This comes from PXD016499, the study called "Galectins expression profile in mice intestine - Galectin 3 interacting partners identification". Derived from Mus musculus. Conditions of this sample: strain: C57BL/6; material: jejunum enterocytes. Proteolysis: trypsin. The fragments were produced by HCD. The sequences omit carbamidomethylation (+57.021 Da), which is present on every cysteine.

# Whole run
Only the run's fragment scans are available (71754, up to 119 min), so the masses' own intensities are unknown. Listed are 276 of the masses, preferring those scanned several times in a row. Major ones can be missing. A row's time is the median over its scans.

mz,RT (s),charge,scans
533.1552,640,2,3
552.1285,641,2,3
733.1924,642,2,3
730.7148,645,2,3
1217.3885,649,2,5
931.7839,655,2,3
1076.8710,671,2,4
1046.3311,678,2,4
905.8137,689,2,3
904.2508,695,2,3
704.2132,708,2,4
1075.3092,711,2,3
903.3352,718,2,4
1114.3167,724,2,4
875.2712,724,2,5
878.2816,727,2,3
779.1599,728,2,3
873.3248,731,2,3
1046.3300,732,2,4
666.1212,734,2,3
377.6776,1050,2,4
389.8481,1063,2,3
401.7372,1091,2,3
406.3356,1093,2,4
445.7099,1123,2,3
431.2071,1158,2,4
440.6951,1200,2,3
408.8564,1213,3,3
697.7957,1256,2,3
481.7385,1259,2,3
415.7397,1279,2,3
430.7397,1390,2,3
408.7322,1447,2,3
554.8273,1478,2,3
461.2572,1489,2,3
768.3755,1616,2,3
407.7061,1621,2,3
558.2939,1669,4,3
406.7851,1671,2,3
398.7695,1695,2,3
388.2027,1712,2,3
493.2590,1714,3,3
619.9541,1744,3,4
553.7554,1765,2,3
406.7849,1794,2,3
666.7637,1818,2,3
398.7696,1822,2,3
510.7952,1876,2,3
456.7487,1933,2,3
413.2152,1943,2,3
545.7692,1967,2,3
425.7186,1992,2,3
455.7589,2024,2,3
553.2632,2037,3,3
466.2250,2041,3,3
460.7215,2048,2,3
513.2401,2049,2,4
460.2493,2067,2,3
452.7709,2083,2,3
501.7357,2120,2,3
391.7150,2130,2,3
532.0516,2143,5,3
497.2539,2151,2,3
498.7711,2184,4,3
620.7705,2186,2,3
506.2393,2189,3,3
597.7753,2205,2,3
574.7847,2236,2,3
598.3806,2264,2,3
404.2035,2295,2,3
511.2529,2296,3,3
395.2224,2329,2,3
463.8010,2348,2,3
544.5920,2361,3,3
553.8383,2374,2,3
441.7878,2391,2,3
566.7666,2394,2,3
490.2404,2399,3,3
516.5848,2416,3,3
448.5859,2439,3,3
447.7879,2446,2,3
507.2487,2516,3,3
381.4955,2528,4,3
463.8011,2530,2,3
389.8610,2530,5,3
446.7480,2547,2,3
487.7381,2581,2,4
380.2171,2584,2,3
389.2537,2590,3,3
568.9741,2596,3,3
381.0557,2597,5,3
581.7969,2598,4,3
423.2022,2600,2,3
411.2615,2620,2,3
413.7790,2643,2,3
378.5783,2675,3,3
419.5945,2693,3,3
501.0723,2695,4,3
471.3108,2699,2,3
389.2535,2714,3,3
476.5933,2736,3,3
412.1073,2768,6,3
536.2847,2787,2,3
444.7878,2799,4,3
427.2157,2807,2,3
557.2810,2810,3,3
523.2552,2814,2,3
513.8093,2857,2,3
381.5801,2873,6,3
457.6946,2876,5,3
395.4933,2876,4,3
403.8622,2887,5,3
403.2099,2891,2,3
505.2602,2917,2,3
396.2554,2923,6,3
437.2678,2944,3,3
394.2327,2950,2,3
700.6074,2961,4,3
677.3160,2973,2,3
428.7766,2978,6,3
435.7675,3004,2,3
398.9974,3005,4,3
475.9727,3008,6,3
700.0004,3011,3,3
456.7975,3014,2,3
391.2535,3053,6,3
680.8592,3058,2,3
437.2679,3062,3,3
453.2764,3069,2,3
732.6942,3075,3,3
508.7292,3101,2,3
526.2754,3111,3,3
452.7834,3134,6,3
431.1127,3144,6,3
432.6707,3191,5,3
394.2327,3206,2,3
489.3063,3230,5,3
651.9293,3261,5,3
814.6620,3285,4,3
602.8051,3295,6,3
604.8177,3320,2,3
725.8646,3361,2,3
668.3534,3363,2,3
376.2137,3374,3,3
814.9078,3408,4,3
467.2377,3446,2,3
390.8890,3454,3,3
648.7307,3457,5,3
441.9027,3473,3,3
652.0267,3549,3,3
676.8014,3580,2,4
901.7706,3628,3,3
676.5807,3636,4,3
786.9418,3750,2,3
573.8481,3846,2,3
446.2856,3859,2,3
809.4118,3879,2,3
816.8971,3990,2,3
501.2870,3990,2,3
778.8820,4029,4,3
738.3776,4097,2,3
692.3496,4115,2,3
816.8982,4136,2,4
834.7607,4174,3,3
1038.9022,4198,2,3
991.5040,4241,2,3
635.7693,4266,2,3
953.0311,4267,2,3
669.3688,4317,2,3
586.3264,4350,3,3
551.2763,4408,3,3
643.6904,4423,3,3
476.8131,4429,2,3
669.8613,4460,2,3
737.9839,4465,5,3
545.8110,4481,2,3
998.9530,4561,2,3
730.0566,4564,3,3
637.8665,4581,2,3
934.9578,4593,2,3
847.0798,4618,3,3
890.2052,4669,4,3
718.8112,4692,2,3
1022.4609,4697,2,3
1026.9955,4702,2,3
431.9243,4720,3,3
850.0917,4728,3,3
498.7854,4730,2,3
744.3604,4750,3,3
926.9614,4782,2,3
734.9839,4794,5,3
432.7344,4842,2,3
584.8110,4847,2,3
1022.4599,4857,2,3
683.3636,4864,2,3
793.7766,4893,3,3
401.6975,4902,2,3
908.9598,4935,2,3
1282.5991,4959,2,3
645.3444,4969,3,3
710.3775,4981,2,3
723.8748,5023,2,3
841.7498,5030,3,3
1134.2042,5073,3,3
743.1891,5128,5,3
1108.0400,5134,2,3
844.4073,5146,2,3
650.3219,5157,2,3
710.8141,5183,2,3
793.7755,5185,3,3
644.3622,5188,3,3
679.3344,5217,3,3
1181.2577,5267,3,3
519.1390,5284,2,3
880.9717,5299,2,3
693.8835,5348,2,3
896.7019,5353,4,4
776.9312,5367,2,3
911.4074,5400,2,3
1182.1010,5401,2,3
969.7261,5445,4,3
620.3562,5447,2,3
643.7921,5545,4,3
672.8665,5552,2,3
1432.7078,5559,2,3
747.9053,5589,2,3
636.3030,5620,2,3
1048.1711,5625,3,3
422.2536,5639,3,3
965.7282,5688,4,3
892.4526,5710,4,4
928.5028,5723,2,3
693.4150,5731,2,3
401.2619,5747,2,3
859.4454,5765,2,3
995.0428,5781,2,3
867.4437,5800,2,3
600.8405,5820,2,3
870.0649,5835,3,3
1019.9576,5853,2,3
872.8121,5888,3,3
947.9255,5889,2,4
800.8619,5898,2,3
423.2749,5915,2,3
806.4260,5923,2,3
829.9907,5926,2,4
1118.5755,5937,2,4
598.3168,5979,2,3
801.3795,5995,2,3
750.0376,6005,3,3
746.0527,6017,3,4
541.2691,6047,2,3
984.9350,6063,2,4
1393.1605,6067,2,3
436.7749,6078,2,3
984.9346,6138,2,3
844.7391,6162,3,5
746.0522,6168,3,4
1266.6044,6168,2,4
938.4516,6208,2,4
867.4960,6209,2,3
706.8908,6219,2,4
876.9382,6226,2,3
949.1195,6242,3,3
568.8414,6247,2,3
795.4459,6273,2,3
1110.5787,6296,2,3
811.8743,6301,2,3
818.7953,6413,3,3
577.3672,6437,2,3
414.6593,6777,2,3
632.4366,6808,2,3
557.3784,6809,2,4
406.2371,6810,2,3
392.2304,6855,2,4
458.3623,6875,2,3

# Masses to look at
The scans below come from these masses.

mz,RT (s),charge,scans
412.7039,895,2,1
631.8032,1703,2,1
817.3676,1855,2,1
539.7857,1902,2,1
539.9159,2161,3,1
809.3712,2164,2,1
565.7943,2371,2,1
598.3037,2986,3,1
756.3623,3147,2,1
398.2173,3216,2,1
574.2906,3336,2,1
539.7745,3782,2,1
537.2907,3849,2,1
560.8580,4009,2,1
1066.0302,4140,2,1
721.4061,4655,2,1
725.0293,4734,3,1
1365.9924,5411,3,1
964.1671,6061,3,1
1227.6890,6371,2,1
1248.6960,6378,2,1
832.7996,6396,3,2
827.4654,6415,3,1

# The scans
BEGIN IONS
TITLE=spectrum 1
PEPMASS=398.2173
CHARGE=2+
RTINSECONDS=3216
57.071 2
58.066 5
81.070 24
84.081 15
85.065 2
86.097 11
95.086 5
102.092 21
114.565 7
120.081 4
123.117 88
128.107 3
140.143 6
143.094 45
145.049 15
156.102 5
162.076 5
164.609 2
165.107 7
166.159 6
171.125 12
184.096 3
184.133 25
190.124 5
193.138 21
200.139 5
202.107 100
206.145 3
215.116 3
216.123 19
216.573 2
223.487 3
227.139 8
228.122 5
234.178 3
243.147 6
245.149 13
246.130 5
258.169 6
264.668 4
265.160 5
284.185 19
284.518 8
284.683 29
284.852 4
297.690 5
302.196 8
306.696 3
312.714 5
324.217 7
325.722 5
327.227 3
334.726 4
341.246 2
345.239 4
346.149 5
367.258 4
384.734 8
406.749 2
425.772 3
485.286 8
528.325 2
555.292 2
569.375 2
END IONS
ID: none found

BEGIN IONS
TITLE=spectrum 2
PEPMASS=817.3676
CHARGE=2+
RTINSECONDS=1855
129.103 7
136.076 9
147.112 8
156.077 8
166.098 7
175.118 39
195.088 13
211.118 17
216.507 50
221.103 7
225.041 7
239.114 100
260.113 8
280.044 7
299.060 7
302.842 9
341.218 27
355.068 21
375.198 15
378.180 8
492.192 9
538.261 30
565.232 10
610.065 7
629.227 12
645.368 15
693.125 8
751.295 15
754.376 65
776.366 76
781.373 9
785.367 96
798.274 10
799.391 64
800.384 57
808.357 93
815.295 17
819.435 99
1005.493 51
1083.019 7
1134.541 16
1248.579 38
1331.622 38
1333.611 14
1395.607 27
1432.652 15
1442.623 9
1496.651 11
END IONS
ID: HTM[+15.9949]NEGEPAIYAER, probability 99%
Fragment ions:
y1 175.118
y3 375.198
y4 538.261
y7 819.435
y9 1005.493
y10 1134.541
y11 1248.579
y12 1395.607
y13 1496.651
b2 239.114
b5 629.227
b7 815.295
b9++ 492.192
y12-CH4SO 1331.622
b2-H2O 221.103
b5-CH4SO 565.232
b7-CH4SO 751.295
b7-NH3 798.274
a2 211.118
precursor-CH4SO++ 785.367
precursor-H2O++ 808.357
immonium Y 136.076

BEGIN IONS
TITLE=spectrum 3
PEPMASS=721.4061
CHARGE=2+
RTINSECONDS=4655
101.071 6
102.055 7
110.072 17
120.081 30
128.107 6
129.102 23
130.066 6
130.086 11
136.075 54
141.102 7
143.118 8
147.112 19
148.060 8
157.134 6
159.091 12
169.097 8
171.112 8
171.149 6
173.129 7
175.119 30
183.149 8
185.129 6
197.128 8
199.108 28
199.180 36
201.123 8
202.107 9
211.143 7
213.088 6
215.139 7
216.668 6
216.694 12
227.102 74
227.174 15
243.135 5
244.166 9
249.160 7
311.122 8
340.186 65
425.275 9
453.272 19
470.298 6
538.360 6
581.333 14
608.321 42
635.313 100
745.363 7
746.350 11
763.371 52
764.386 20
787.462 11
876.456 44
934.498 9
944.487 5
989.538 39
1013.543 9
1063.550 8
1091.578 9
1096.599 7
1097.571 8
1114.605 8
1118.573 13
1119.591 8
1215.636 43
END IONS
ID: LLPELLQPYAER, probability 99%
Fragment ions:
y1 175.119
y5 635.313
y6 763.371
y7 876.456
y8 989.538
y9 1118.573
y10 1215.636
y10++ 608.321
b2 227.174
b4 453.272
y6-H2O 745.363
y6-NH3 746.350
a2 199.180
a4 425.275
int LP-CO 183.149
int PE-CO 199.108
int LP 211.143
int EL-CO 215.139
int PE 227.102
int EL 243.135
int LPE 340.186
immonium Q 101.071
immonium E 102.055
immonium Y 136.075

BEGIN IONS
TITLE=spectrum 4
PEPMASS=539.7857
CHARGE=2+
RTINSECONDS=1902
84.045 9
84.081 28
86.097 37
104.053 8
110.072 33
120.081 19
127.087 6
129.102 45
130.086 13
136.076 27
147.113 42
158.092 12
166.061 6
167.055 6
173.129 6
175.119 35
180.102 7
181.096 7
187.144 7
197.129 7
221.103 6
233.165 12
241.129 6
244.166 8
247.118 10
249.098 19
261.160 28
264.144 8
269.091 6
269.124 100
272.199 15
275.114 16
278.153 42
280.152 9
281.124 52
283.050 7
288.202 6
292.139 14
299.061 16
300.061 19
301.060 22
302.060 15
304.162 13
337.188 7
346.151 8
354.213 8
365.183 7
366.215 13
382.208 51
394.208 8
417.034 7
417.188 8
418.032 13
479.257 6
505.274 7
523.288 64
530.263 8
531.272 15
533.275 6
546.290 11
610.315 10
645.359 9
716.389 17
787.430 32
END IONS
ID: [+26.0157]-QHAAVLEER, probability 40%
Fragment ions:
y1 175.119
y2 304.162
y4 546.290
y5 645.359
y6 716.389
y7 787.430
b2 292.139
b5 533.275
y1-NH3 158.092
b2-NH3 275.114
b3-NH3 346.151
b4-NH3 417.188
a1 127.087
a2 264.144
precursor-NH3++ 531.272
immonium E-H2O 84.045
immonium L/I 86.097
immonium H 110.072

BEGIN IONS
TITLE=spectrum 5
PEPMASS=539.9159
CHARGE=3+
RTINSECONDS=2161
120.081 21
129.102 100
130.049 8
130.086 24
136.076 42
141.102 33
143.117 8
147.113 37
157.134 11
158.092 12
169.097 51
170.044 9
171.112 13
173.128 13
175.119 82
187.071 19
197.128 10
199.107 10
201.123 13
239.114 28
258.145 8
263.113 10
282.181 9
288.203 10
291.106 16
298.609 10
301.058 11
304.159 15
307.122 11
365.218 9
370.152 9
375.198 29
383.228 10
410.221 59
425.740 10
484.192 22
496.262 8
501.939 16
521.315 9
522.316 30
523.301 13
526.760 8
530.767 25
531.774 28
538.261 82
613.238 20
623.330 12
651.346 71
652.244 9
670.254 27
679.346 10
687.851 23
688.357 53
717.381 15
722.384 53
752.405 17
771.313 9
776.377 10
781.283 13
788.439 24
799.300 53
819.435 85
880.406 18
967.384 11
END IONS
Against scan 2, the neutral mass is about 15.99 Da lighter. The peaks in common include scan 2's b2, y1, y3, y4 and y7. Shifted by that mass: that scan's b5 to 613.238, b7 to 799.300.
ID: HTMNEGEPAIYAER, probability 99%
Fragment ions:
y1 175.119
y2 304.159
y3 375.198
y4 538.261
y5 651.346
y6 722.384
y7 819.435
y7++ 410.221
b2 239.114
b3 370.152
b4 484.192
b5 613.238
b5++ 307.122
b6 670.254
b7 799.300
b9 967.384
y1-NH3 158.092
b5-NH3++ 298.609
b6-H2O 652.244
b7-H2O 781.283
int PA-CO 141.102
int PA 169.097
int EG 187.071
int PAI 282.181
immonium Y 136.076

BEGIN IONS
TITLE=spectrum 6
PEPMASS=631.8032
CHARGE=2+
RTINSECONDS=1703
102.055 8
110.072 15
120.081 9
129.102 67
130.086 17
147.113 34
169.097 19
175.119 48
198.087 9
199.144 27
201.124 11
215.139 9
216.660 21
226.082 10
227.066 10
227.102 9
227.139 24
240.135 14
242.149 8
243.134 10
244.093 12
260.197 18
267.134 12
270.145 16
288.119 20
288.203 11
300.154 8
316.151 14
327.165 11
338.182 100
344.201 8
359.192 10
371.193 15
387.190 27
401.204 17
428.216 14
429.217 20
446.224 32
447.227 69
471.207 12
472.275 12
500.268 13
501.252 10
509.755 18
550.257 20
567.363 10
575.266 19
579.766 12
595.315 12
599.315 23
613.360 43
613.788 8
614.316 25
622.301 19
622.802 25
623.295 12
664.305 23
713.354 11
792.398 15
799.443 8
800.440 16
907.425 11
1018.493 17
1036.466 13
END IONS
ID: [+26.0157]-ISEDKNPDYR, probability 75%
Fragment ions:
y1 175.119
y2 338.182
y4 550.257
y5 664.305
y6 792.398
y7 907.425
y8 1036.466
b2 227.139
b4 471.207
b5++ 300.154
b6 713.354
a2 199.144
precursor-H2O++ 622.802
precursor-NH3++ 623.295
immonium E 102.055

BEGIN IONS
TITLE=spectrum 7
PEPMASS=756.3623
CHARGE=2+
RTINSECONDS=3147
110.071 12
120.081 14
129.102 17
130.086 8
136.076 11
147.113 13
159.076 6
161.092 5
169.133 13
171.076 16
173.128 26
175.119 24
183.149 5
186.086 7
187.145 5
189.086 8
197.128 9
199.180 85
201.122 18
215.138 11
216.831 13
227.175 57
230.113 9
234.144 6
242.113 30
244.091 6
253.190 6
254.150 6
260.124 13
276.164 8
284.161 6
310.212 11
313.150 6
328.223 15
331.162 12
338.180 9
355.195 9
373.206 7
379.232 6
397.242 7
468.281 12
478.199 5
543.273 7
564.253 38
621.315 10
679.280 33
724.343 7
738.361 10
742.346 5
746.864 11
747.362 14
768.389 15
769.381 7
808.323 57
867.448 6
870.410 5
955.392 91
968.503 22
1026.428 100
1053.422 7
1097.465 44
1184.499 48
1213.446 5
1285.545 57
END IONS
ID: LLTSAAFEDCQTR, probability 99%
Fragment ions:
y1 175.119
y2 276.164
y4 564.253
y5 679.280
y6 808.323
y7 955.392
y7++ 478.199
y8 1026.428
y9 1097.465
y10 1184.499
y11 1285.545
b2 227.175
b3 328.223
b3-H2O 310.212
b4-H2O 397.242
b5-H2O 468.281
a2 199.180
precursor-H2O++ 747.362
int SA 159.076
int TS-CO 161.092
int TS-H2O 171.076
int LT-CO 187.145
int TS 189.086
int LT-H2O 197.128
int LT 215.138
int QT 230.113
int TSA-H2O 242.113
int TSA 260.124
int TSAA 331.162
int LTSA 373.206
immonium F 120.081

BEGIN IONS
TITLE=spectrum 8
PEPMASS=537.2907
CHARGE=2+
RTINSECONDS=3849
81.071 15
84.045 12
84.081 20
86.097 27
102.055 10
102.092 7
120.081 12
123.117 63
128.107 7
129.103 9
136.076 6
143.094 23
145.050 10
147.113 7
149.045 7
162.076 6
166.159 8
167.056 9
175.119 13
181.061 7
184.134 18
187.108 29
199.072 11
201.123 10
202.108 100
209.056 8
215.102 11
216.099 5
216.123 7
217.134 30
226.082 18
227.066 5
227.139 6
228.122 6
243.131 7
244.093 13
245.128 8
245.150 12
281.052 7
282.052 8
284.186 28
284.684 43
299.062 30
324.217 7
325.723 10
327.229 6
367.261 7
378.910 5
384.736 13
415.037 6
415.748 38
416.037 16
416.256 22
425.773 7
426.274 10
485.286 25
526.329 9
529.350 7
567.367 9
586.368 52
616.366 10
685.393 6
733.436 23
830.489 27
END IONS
ID: ENPFGIQIR, probability 99%
Fragment ions:
y1 175.119
y4 529.350
y5 586.368
y6 733.436
y7 830.489
y7++ 415.748
b2 244.093
b2-H2O 226.082
b2-NH3 227.066
a1 102.055
a2 216.099
immonium E-H2O 84.045
immonium L/I 86.097
immonium F 120.081

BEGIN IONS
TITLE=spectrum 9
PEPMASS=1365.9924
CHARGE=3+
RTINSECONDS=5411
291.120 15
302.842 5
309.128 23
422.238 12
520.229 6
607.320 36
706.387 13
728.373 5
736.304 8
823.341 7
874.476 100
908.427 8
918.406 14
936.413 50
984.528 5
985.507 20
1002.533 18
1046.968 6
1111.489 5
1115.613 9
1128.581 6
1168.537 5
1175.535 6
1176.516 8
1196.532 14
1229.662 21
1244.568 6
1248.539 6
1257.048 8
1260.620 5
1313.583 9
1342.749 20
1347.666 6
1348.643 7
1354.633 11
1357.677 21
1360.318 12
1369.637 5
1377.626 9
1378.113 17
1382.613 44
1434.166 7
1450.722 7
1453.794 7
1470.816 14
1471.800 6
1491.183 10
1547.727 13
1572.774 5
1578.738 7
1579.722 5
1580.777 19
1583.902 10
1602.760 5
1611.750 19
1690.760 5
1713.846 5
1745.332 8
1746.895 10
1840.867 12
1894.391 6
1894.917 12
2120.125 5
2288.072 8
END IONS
ID: HGNPNSESLPYWPVFDHDEQYLQLNIQPAVGQFQK, probability 99%
Fragment ions:
y3 422.238
y5 607.320
y6 706.387
y8 874.476
y9 1002.533
y10 1115.613
y11 1229.662
y12 1342.749
y13 1470.816
y14 1583.902
y19++ 1128.581
y23++ 1357.677
y24++ 1450.722
y26++ 1580.777
y32++ 1894.391
b3 309.128
b5 520.229
b7 736.304
b8 823.341
b9 936.413
b11 1196.532
b12 1382.613
b14 1578.738
b18++ 1046.968
b19++ 1111.489
b20++ 1175.535
b21++ 1257.048
b22++ 1313.583
b23++ 1377.626
b24++ 1434.166
b25++ 1491.183
b26++ 1547.727
b27++ 1611.750
b30++ 1745.332
y9-NH3 985.507
y13-NH3 1453.794
b3-H2O 291.120
b9-H2O 918.406
b21-NH3++ 1248.539
b27-H2O++ 1602.760
a9 908.427
a11 1168.537
precursor-NH3+++ 1360.318

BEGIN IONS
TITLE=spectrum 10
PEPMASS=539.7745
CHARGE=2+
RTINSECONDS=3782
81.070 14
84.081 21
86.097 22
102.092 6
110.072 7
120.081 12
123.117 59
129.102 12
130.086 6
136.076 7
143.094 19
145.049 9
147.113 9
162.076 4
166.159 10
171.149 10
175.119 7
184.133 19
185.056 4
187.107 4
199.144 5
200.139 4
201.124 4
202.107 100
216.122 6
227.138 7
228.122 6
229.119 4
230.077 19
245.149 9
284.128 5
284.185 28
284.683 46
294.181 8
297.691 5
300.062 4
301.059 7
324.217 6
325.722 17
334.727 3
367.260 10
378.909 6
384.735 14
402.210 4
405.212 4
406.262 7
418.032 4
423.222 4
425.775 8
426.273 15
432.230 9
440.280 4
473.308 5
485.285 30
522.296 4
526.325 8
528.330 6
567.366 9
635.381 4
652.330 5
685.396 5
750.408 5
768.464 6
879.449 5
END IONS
ID: DNVDLVEFK, probability 90%
Fragment ions:
y1 147.113
y2 294.181
y3 423.222
y4 522.296
y5 635.381
y6 750.408
b2 230.077
y1-H2O 129.102
y1-NH3 130.086
y3-H2O 405.212
immonium K-NH3 84.081
immonium L/I 86.097
immonium F 120.081

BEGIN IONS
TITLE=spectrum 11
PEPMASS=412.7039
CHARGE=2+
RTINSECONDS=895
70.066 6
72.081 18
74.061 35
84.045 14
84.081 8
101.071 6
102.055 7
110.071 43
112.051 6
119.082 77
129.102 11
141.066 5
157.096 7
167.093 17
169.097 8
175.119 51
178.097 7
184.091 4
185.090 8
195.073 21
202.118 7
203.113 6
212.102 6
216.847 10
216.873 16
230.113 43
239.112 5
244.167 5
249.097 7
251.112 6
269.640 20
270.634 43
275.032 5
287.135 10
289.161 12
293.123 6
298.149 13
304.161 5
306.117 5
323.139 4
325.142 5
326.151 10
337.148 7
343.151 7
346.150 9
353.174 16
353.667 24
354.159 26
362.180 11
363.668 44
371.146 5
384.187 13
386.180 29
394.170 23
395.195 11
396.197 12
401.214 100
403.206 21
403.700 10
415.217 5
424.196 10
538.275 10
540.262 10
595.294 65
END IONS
ID: TQGHPER, probability 99%
Fragment ions:
y1 175.119
y2 304.161
y3 401.214
y4 538.275
y4++ 269.640
y5 595.294
y5++ 298.149
y6++ 362.180
b2 230.113
b3 287.135
b4 424.196
y3-NH3 384.187
y6-H2O++ 353.174
y6-NH3++ 353.667
b2-H2O 212.102
a1 74.061
a2 202.118
a4 396.197
precursor-H2O++ 403.700
immonium P 70.066
immonium E-H2O 84.045
immonium Q 101.071
immonium E 102.055
immonium H 110.071

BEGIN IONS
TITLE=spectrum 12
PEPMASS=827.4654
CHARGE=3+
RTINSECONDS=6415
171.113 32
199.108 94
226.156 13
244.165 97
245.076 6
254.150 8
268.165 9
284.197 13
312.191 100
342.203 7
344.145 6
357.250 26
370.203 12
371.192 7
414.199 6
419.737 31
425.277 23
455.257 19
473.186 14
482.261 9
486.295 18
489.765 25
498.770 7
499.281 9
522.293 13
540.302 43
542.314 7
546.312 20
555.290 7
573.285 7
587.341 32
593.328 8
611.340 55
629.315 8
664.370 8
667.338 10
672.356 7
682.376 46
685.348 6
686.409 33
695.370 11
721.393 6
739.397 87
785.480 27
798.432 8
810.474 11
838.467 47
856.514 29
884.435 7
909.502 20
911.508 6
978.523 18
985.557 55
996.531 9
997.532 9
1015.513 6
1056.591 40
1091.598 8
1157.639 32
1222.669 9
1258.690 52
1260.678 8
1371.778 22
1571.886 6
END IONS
ID: [+26.0157]-TALLDAAGVASLLTTAEAVVTEIPK, probability 90%
Fragment ions:
y2 244.165
y3 357.250
y4 486.295
y5 587.341
y6 686.409
y7 785.480
y8 856.514
y9 985.557
y10 1056.591
y11 1157.639
y12 1258.690
y13 1371.778
y15 1571.886
b2 199.108
b3 312.191
b4 425.277
b5 540.302
b6 611.340
b7 682.376
b8 739.397
b9 838.467
b10 909.502
b11 996.531
y2-H2O 226.156
b5-H2O 522.293
b6-H2O 593.328
b7-H2O 664.370
b8-H2O 721.393
b11-H2O 978.523
a2 171.113
a3 284.197
a9 810.474
int LLD 342.203
int LDAA 371.192
b11 M+1 997.532

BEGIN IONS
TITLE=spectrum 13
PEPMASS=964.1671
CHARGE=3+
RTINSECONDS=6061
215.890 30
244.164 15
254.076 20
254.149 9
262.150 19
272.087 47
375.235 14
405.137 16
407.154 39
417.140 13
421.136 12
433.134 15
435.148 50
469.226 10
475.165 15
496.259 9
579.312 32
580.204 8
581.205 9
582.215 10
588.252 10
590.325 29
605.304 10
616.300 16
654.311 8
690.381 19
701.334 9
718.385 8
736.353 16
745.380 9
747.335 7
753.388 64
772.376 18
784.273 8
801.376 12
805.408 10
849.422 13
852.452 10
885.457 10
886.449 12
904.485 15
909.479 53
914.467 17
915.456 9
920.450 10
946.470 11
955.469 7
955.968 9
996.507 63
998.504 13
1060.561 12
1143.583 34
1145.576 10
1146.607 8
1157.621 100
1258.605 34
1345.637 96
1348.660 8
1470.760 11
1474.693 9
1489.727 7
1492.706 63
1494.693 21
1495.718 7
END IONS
ID: SEEEILAISKNFQMIPGVVDGEFLPK, probability 90%
Fragment ions:
y2 244.164
y6 690.381
y7 805.408
y8 904.485
y10 1060.561
y11 1157.621
y11++ 579.312
b4 475.165
b5 588.252
b6 701.334
b7 772.376
b8 885.457
b13 1489.727
b13++ 745.380
b23-H2O++ 1258.605
int PGV 254.149

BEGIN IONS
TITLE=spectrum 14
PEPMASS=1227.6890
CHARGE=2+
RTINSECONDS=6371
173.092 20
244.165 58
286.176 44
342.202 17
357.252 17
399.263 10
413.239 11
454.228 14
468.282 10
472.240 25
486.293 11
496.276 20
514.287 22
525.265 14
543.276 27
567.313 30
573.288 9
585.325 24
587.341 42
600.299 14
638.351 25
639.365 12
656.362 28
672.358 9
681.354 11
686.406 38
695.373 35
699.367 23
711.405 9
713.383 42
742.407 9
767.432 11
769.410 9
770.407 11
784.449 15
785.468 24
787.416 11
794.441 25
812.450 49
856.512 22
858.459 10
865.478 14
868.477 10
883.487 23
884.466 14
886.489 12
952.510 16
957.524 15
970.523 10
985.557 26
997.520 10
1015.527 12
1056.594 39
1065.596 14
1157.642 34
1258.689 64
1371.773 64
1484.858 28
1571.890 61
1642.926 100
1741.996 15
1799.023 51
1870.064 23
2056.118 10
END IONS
Against scan 12, the neutral mass is about 26.01 Da lighter. Recurring here: scan 12's y6, y8, y9, y10, y11, y12, y13 and y15. Moved by the same mass: scan 12's b2 to 173.092, b3 to 286.176, b4 to 399.263, b5 to 514.287, b6 to 585.325.
ID: TALLDAAGVASLLTTAEAVVTEIPK, probability 99%
Fragment ions:
y2 244.165
y3 357.252
y4 486.293
y5 587.341
y6 686.406
y8 856.512
y9 985.557
y10 1056.594
y11 1157.642
y12 1258.689
y13 1371.773
y14 1484.858
y15 1571.890
y16 1642.926
y17 1741.996
y18 1799.023
y19 1870.064
y21 2056.118
b2 173.092
b3 286.176
b4 399.263
b5 514.287
b6 585.325
b7 656.362
b8 713.383
b9 812.450
b10 883.487
b11 970.523
y4-H2O 468.282
b5-H2O 496.276
b6-H2O 567.313
b7-H2O 638.351
b8-H2O 695.373
b9-H2O 794.441
b10-H2O 865.478
b11-H2O 952.510
b12-H2O 1065.596
int LLD 342.202
int ALLD 413.239

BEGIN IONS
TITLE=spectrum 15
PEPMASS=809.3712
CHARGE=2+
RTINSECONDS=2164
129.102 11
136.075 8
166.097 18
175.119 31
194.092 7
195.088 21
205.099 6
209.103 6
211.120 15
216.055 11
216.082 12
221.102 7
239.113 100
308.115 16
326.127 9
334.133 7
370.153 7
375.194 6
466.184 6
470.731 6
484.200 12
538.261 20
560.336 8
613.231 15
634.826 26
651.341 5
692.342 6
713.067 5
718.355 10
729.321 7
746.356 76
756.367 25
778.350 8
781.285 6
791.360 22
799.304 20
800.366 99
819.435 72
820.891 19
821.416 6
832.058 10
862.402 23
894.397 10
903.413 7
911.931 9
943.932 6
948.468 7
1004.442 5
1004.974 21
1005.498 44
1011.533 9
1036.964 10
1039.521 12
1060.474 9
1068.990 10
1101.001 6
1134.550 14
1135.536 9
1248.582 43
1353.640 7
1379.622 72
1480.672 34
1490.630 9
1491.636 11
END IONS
The same neutral mass as scan 5, at another charge and at about the same time. The peaks in common include scan 5's b4, b5, b7, y1, y3, y4, y5 and y7.
ID: HTMNEGEPAIYAER, probability 99%
Fragment ions:
y1 175.119
y3 375.194
y4 538.261
y5 651.341
y7 819.435
y8 948.468
y9 1005.498
y10 1134.550
y11 1248.582
y12 1379.622
y13 1480.672
b2 239.113
b3 370.153
b4 484.200
b5 613.231
b7 799.304
b2-H2O 221.102
b4-H2O 466.184
b7-H2O 781.285
a2 211.120
precursor-H2O++ 800.366
immonium Y 136.075

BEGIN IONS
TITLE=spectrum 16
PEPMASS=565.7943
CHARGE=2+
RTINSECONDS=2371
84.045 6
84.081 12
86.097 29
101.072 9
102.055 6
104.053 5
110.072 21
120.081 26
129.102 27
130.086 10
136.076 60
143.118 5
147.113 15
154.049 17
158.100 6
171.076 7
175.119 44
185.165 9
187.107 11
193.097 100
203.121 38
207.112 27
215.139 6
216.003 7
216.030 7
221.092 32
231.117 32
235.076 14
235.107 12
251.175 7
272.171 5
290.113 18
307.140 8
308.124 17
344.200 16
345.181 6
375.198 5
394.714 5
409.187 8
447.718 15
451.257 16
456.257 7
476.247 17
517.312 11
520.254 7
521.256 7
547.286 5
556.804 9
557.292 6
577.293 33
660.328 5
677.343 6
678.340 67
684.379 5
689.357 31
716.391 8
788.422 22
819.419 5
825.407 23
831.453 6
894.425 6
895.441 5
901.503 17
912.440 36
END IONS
ID: SAQQALELDR, probability 60%
Fragment ions:
y1 175.119
y6 716.391
immonium E-H2O 84.045
immonium L/I 86.097
immonium Q 101.072
immonium E 102.055
Probably co-isolated: GYSFTTTAER, 2+, precursor 566.77. Ions: b2 221.092, b3 308.124, y3 375.198, y4 476.247, y5 577.293, y6 678.340, y7 825.407, y8 912.440

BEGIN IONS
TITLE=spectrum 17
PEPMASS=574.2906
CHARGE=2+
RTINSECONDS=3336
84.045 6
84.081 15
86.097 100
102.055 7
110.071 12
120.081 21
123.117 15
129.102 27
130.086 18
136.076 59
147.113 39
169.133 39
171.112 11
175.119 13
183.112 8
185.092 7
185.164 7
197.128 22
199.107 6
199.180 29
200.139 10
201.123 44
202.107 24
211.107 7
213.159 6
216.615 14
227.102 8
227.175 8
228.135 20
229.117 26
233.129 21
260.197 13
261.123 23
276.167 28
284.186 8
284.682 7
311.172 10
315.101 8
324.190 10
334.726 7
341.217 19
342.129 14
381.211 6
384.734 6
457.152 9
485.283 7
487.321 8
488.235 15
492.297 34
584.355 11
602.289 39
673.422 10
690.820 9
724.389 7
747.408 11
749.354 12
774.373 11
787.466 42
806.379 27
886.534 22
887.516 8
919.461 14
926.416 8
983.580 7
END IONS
ID: EVLGFGGPDTR, probability 99%
Fragment ions:
y1 175.119
y2 276.167
y6 602.289
y7 749.354
y8 806.379
y9 919.461
b2 229.117
b2-H2O 211.107
b3-H2O 324.190
b4-H2O 381.211
a1 102.055
a2 201.123
immonium E-H2O 84.045
immonium L/I 86.097
immonium F 120.081

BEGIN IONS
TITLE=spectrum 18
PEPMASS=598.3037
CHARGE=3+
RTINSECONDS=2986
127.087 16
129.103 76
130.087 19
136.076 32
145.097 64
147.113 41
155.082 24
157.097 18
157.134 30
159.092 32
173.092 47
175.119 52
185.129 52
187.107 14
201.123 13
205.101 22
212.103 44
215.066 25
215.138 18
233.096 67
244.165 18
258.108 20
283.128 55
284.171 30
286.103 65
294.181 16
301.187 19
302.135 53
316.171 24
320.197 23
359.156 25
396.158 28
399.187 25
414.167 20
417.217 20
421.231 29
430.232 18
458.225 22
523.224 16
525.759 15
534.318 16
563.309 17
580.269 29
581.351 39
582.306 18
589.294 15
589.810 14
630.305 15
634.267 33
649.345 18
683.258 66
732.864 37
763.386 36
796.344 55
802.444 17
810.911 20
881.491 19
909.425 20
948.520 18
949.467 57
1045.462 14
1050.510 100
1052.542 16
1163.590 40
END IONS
ID: ATGVSDVITWNDIHHK, probability 99%
Fragment ions:
y1 147.113
y2 284.171
y3 421.231
y4 534.318
y5 649.345
y6 763.386
y7 949.467
y8 1050.510
y8++ 525.759
y9 1163.590
y9++ 582.306
y12++ 732.864
y14++ 810.911
b2 173.092
b7 630.305
y1-H2O 129.103
y1-NH3 130.087
y5-H2O++ 316.171
b2-H2O 155.082
b3-H2O 212.103
a2 145.097
int VSD 302.135
int GVSD 359.156
immonium W 159.092

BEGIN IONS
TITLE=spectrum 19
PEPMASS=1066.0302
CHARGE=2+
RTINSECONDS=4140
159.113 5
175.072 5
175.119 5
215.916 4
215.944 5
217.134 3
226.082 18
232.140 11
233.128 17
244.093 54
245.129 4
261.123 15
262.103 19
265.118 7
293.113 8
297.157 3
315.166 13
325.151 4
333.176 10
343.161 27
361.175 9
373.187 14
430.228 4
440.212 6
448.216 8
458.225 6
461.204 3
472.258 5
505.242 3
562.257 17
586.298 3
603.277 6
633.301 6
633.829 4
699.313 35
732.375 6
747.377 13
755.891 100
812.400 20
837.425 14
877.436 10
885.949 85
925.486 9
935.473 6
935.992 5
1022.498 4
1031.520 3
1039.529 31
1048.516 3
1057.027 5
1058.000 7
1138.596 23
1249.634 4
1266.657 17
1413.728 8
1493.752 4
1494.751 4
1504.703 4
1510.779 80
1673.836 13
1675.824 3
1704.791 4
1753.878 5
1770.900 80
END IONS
ID: SSSVPYPFQVNLLHNSEGR, probability 99%
Fragment ions:
y1 175.119
y2 232.140
y4 448.216
y5 562.257
y6 699.313
y7 812.400
y8 925.486
y9 1039.529
y10 1138.596
y11 1266.657
y11++ 633.829
y12 1413.728
y13 1510.779
y13++ 755.891
y14 1673.836
y14++ 837.425
y16++ 935.473
b2 175.072
b3 262.103
b4 361.175
b5 458.225
b16 1770.900
b16++ 885.949
y11-NH3 1249.634
y13-NH3 1493.752
y13-NH3++ 747.377
b3-H2O 244.093
b4-H2O 343.161
b5-H2O 440.212
b6-H2O 603.277
b16-NH3++ 877.436
a4 333.176
a5 430.228
precursor-H2O++ 1057.027
int PF-CO 217.134
int PY-CO 233.128
int PF 245.129
int PY 261.123
int PFQ 373.187
int PFQV 472.258
int PYPF 505.242
int PFQVN 586.298
int PYPFQ 633.301
int PYPFQV 732.375
y13-NH3 M+1 1494.751

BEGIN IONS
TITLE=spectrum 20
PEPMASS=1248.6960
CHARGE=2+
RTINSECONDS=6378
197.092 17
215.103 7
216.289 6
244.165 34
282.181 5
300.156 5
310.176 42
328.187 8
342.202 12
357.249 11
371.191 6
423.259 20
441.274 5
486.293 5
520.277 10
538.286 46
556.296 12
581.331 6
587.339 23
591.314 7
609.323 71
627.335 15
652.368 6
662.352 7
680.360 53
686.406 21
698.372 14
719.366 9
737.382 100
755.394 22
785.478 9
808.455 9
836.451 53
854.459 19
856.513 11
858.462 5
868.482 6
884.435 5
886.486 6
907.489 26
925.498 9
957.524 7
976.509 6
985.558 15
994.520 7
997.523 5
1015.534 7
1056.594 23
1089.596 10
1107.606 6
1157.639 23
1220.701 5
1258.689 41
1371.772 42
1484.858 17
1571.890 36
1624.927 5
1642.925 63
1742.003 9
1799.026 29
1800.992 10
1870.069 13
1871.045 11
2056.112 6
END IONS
ID: not identified

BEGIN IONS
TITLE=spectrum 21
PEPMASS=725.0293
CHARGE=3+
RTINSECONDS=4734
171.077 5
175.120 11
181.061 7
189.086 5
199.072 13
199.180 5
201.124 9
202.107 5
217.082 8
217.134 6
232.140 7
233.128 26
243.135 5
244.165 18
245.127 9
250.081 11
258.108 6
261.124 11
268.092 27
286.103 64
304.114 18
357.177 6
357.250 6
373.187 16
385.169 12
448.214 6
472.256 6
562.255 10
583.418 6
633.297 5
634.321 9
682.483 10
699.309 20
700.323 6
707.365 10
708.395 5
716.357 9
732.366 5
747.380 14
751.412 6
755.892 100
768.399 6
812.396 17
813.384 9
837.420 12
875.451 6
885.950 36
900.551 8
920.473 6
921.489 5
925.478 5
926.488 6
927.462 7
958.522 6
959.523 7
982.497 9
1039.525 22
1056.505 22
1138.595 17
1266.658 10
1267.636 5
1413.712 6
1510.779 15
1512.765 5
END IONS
Relative to scan 19, this peptide measures about 42.02 Da heavier. Recurring here: that scan's y8, y9, y10, y11, y12, y13, y13++ and y14++. Moved by the same mass: that scan's b3 to 304.114.
ID: [+42.0106]-SSSVPYPFQVNLLHNSEGR, probability 90%
Fragment ions:
y1 175.120
y2 232.140
y4 448.214
y5 562.255
y6 699.309
y7 812.396
y8 925.478
y9 1039.525
y10 1138.595
y11 1266.658
y12 1413.712
y12++ 707.365
y13 1510.779
y13++ 755.892
y14++ 837.420
y15++ 885.950
b2 217.082
b3 304.114
y13-NH3++ 747.380
y16-H2O++ 926.488
b2-H2O 199.072
b3-H2O 286.103
b4-H2O 385.169
a2 189.086
int PF-CO 217.134
int PY-CO 233.128
int PF 245.127
int PY 261.124
int PFQ 373.187
int PFQV 472.256
int PYPFQV 732.366

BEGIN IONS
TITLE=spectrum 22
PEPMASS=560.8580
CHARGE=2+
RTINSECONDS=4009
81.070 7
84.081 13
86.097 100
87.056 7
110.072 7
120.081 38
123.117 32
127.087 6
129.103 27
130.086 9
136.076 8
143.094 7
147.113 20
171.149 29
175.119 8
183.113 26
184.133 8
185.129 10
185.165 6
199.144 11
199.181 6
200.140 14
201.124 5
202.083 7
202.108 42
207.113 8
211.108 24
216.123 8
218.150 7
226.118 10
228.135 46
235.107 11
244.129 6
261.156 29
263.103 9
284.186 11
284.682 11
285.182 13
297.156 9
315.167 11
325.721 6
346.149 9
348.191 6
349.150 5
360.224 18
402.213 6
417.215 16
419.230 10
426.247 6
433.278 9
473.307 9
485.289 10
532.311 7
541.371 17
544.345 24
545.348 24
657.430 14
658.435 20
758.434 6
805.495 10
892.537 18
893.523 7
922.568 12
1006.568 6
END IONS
ID: VVGPNLPILAK, probability 99%
Fragment ions:
y1 147.113
y2 218.150
y5 541.371
y8++ 433.278
y9 922.568
b2 199.144
y1-H2O 129.103
y1-NH3 130.086
y2-H2O 200.140
y2-NH3 201.124
a2 171.149
immonium K-NH3 84.081
immonium L/I 86.097
immonium N 87.056
Probably co-isolated: LNSFIALVNK, 2+, precursor 559.83. Ions: b2 228.135, y2 261.156, b3 315.167, y3 360.224, y4 473.307, y5 544.345, y6 657.430

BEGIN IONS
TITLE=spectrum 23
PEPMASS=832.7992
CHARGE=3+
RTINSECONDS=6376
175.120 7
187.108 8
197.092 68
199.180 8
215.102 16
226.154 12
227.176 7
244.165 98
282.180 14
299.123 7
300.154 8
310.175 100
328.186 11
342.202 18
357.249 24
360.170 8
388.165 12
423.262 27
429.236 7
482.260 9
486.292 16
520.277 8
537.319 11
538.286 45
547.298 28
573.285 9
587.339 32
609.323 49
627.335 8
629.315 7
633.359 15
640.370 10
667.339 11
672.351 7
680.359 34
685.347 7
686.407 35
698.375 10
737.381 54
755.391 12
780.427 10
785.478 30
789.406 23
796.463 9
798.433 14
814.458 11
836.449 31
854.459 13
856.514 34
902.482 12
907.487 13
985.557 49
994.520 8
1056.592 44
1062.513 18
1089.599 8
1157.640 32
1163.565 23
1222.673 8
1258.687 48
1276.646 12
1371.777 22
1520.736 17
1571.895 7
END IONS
Compared with scan 14, the neutral mass is about 42.01 Da heavier. Shared peaks include scan 14's y6, y8, y9, y10, y11, y12, y13 and y15. Moved by the same mass: that scan's b2 to 215.102, b3 to 328.186, b6 to 627.335, b7 to 698.375, b8 to 755.391.
ID: [+42.0106]-TALLDAAGVASLLTTAEAVVTEIPK, probability 60%
Fragment ions:
y2 244.165
y3 357.249
y4 486.292
y5 587.339
y6 686.407
y7 785.478
y8 856.514
y9 985.557
y10 1056.592
y11 1157.640
y12 1258.687
y13 1371.777
y15 1571.895
b2 215.102
b3 328.186
b6 627.335
b7 698.375
b8 755.391
b9 854.459
y2-H2O 226.154
b2-H2O 197.092
b3-H2O 310.175
b4-H2O 423.262
b5-H2O 538.286
b6-H2O 609.323
b7-H2O 680.359
b8-H2O 737.381
b9-H2O 836.449
b10-H2O 907.487
b11-H2O 994.520
a2 187.108
int LL-CO 199.180
int LL 227.176
int LDA 300.154
int LLD 342.202
int VVTE 429.236

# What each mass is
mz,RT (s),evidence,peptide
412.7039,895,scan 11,TQGHPER
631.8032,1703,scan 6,[+26.0157]-ISEDKNPDYR (uncertain)
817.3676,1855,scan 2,HTM[+15.9949]NEGEPAIYAER
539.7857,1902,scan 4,[+26.0157]-QHAAVLEER (only a guess)
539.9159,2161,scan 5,HTMNEGEPAIYAER
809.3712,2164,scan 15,HTMNEGEPAIYAER
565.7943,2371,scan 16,SAQQALELDR (uncertain)
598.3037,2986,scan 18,ATGVSDVITWNDIHHK
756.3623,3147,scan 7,LLTSAAFEDCQTR
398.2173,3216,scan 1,no label
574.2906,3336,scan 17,EVLGFGGPDTR
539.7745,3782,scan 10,DNVDLVEFK
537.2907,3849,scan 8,ENPFGIQIR
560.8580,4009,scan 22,VVGPNLPILAK
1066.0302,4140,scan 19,SSSVPYPFQVNLLHNSEGR
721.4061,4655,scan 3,LLPELLQPYAER
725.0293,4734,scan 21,[+42.0106]-SSSVPYPFQVNLLHNSEGR
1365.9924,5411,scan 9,HGNPNSESLPYWPVFDHDEQYLQLNIQPAVGQFQK
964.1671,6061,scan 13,SEEEILAISKNFQMIPGVVDGEFLPK
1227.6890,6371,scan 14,TALLDAAGVASLLTTAEAVVTEIPK
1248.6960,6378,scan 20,no label
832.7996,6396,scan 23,[+42.0106]-TALLDAAGVASLLTTAEAVVTEIPK (uncertain)
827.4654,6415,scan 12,[+26.0157]-TALLDAAGVASLLTTAEAVVTEIPK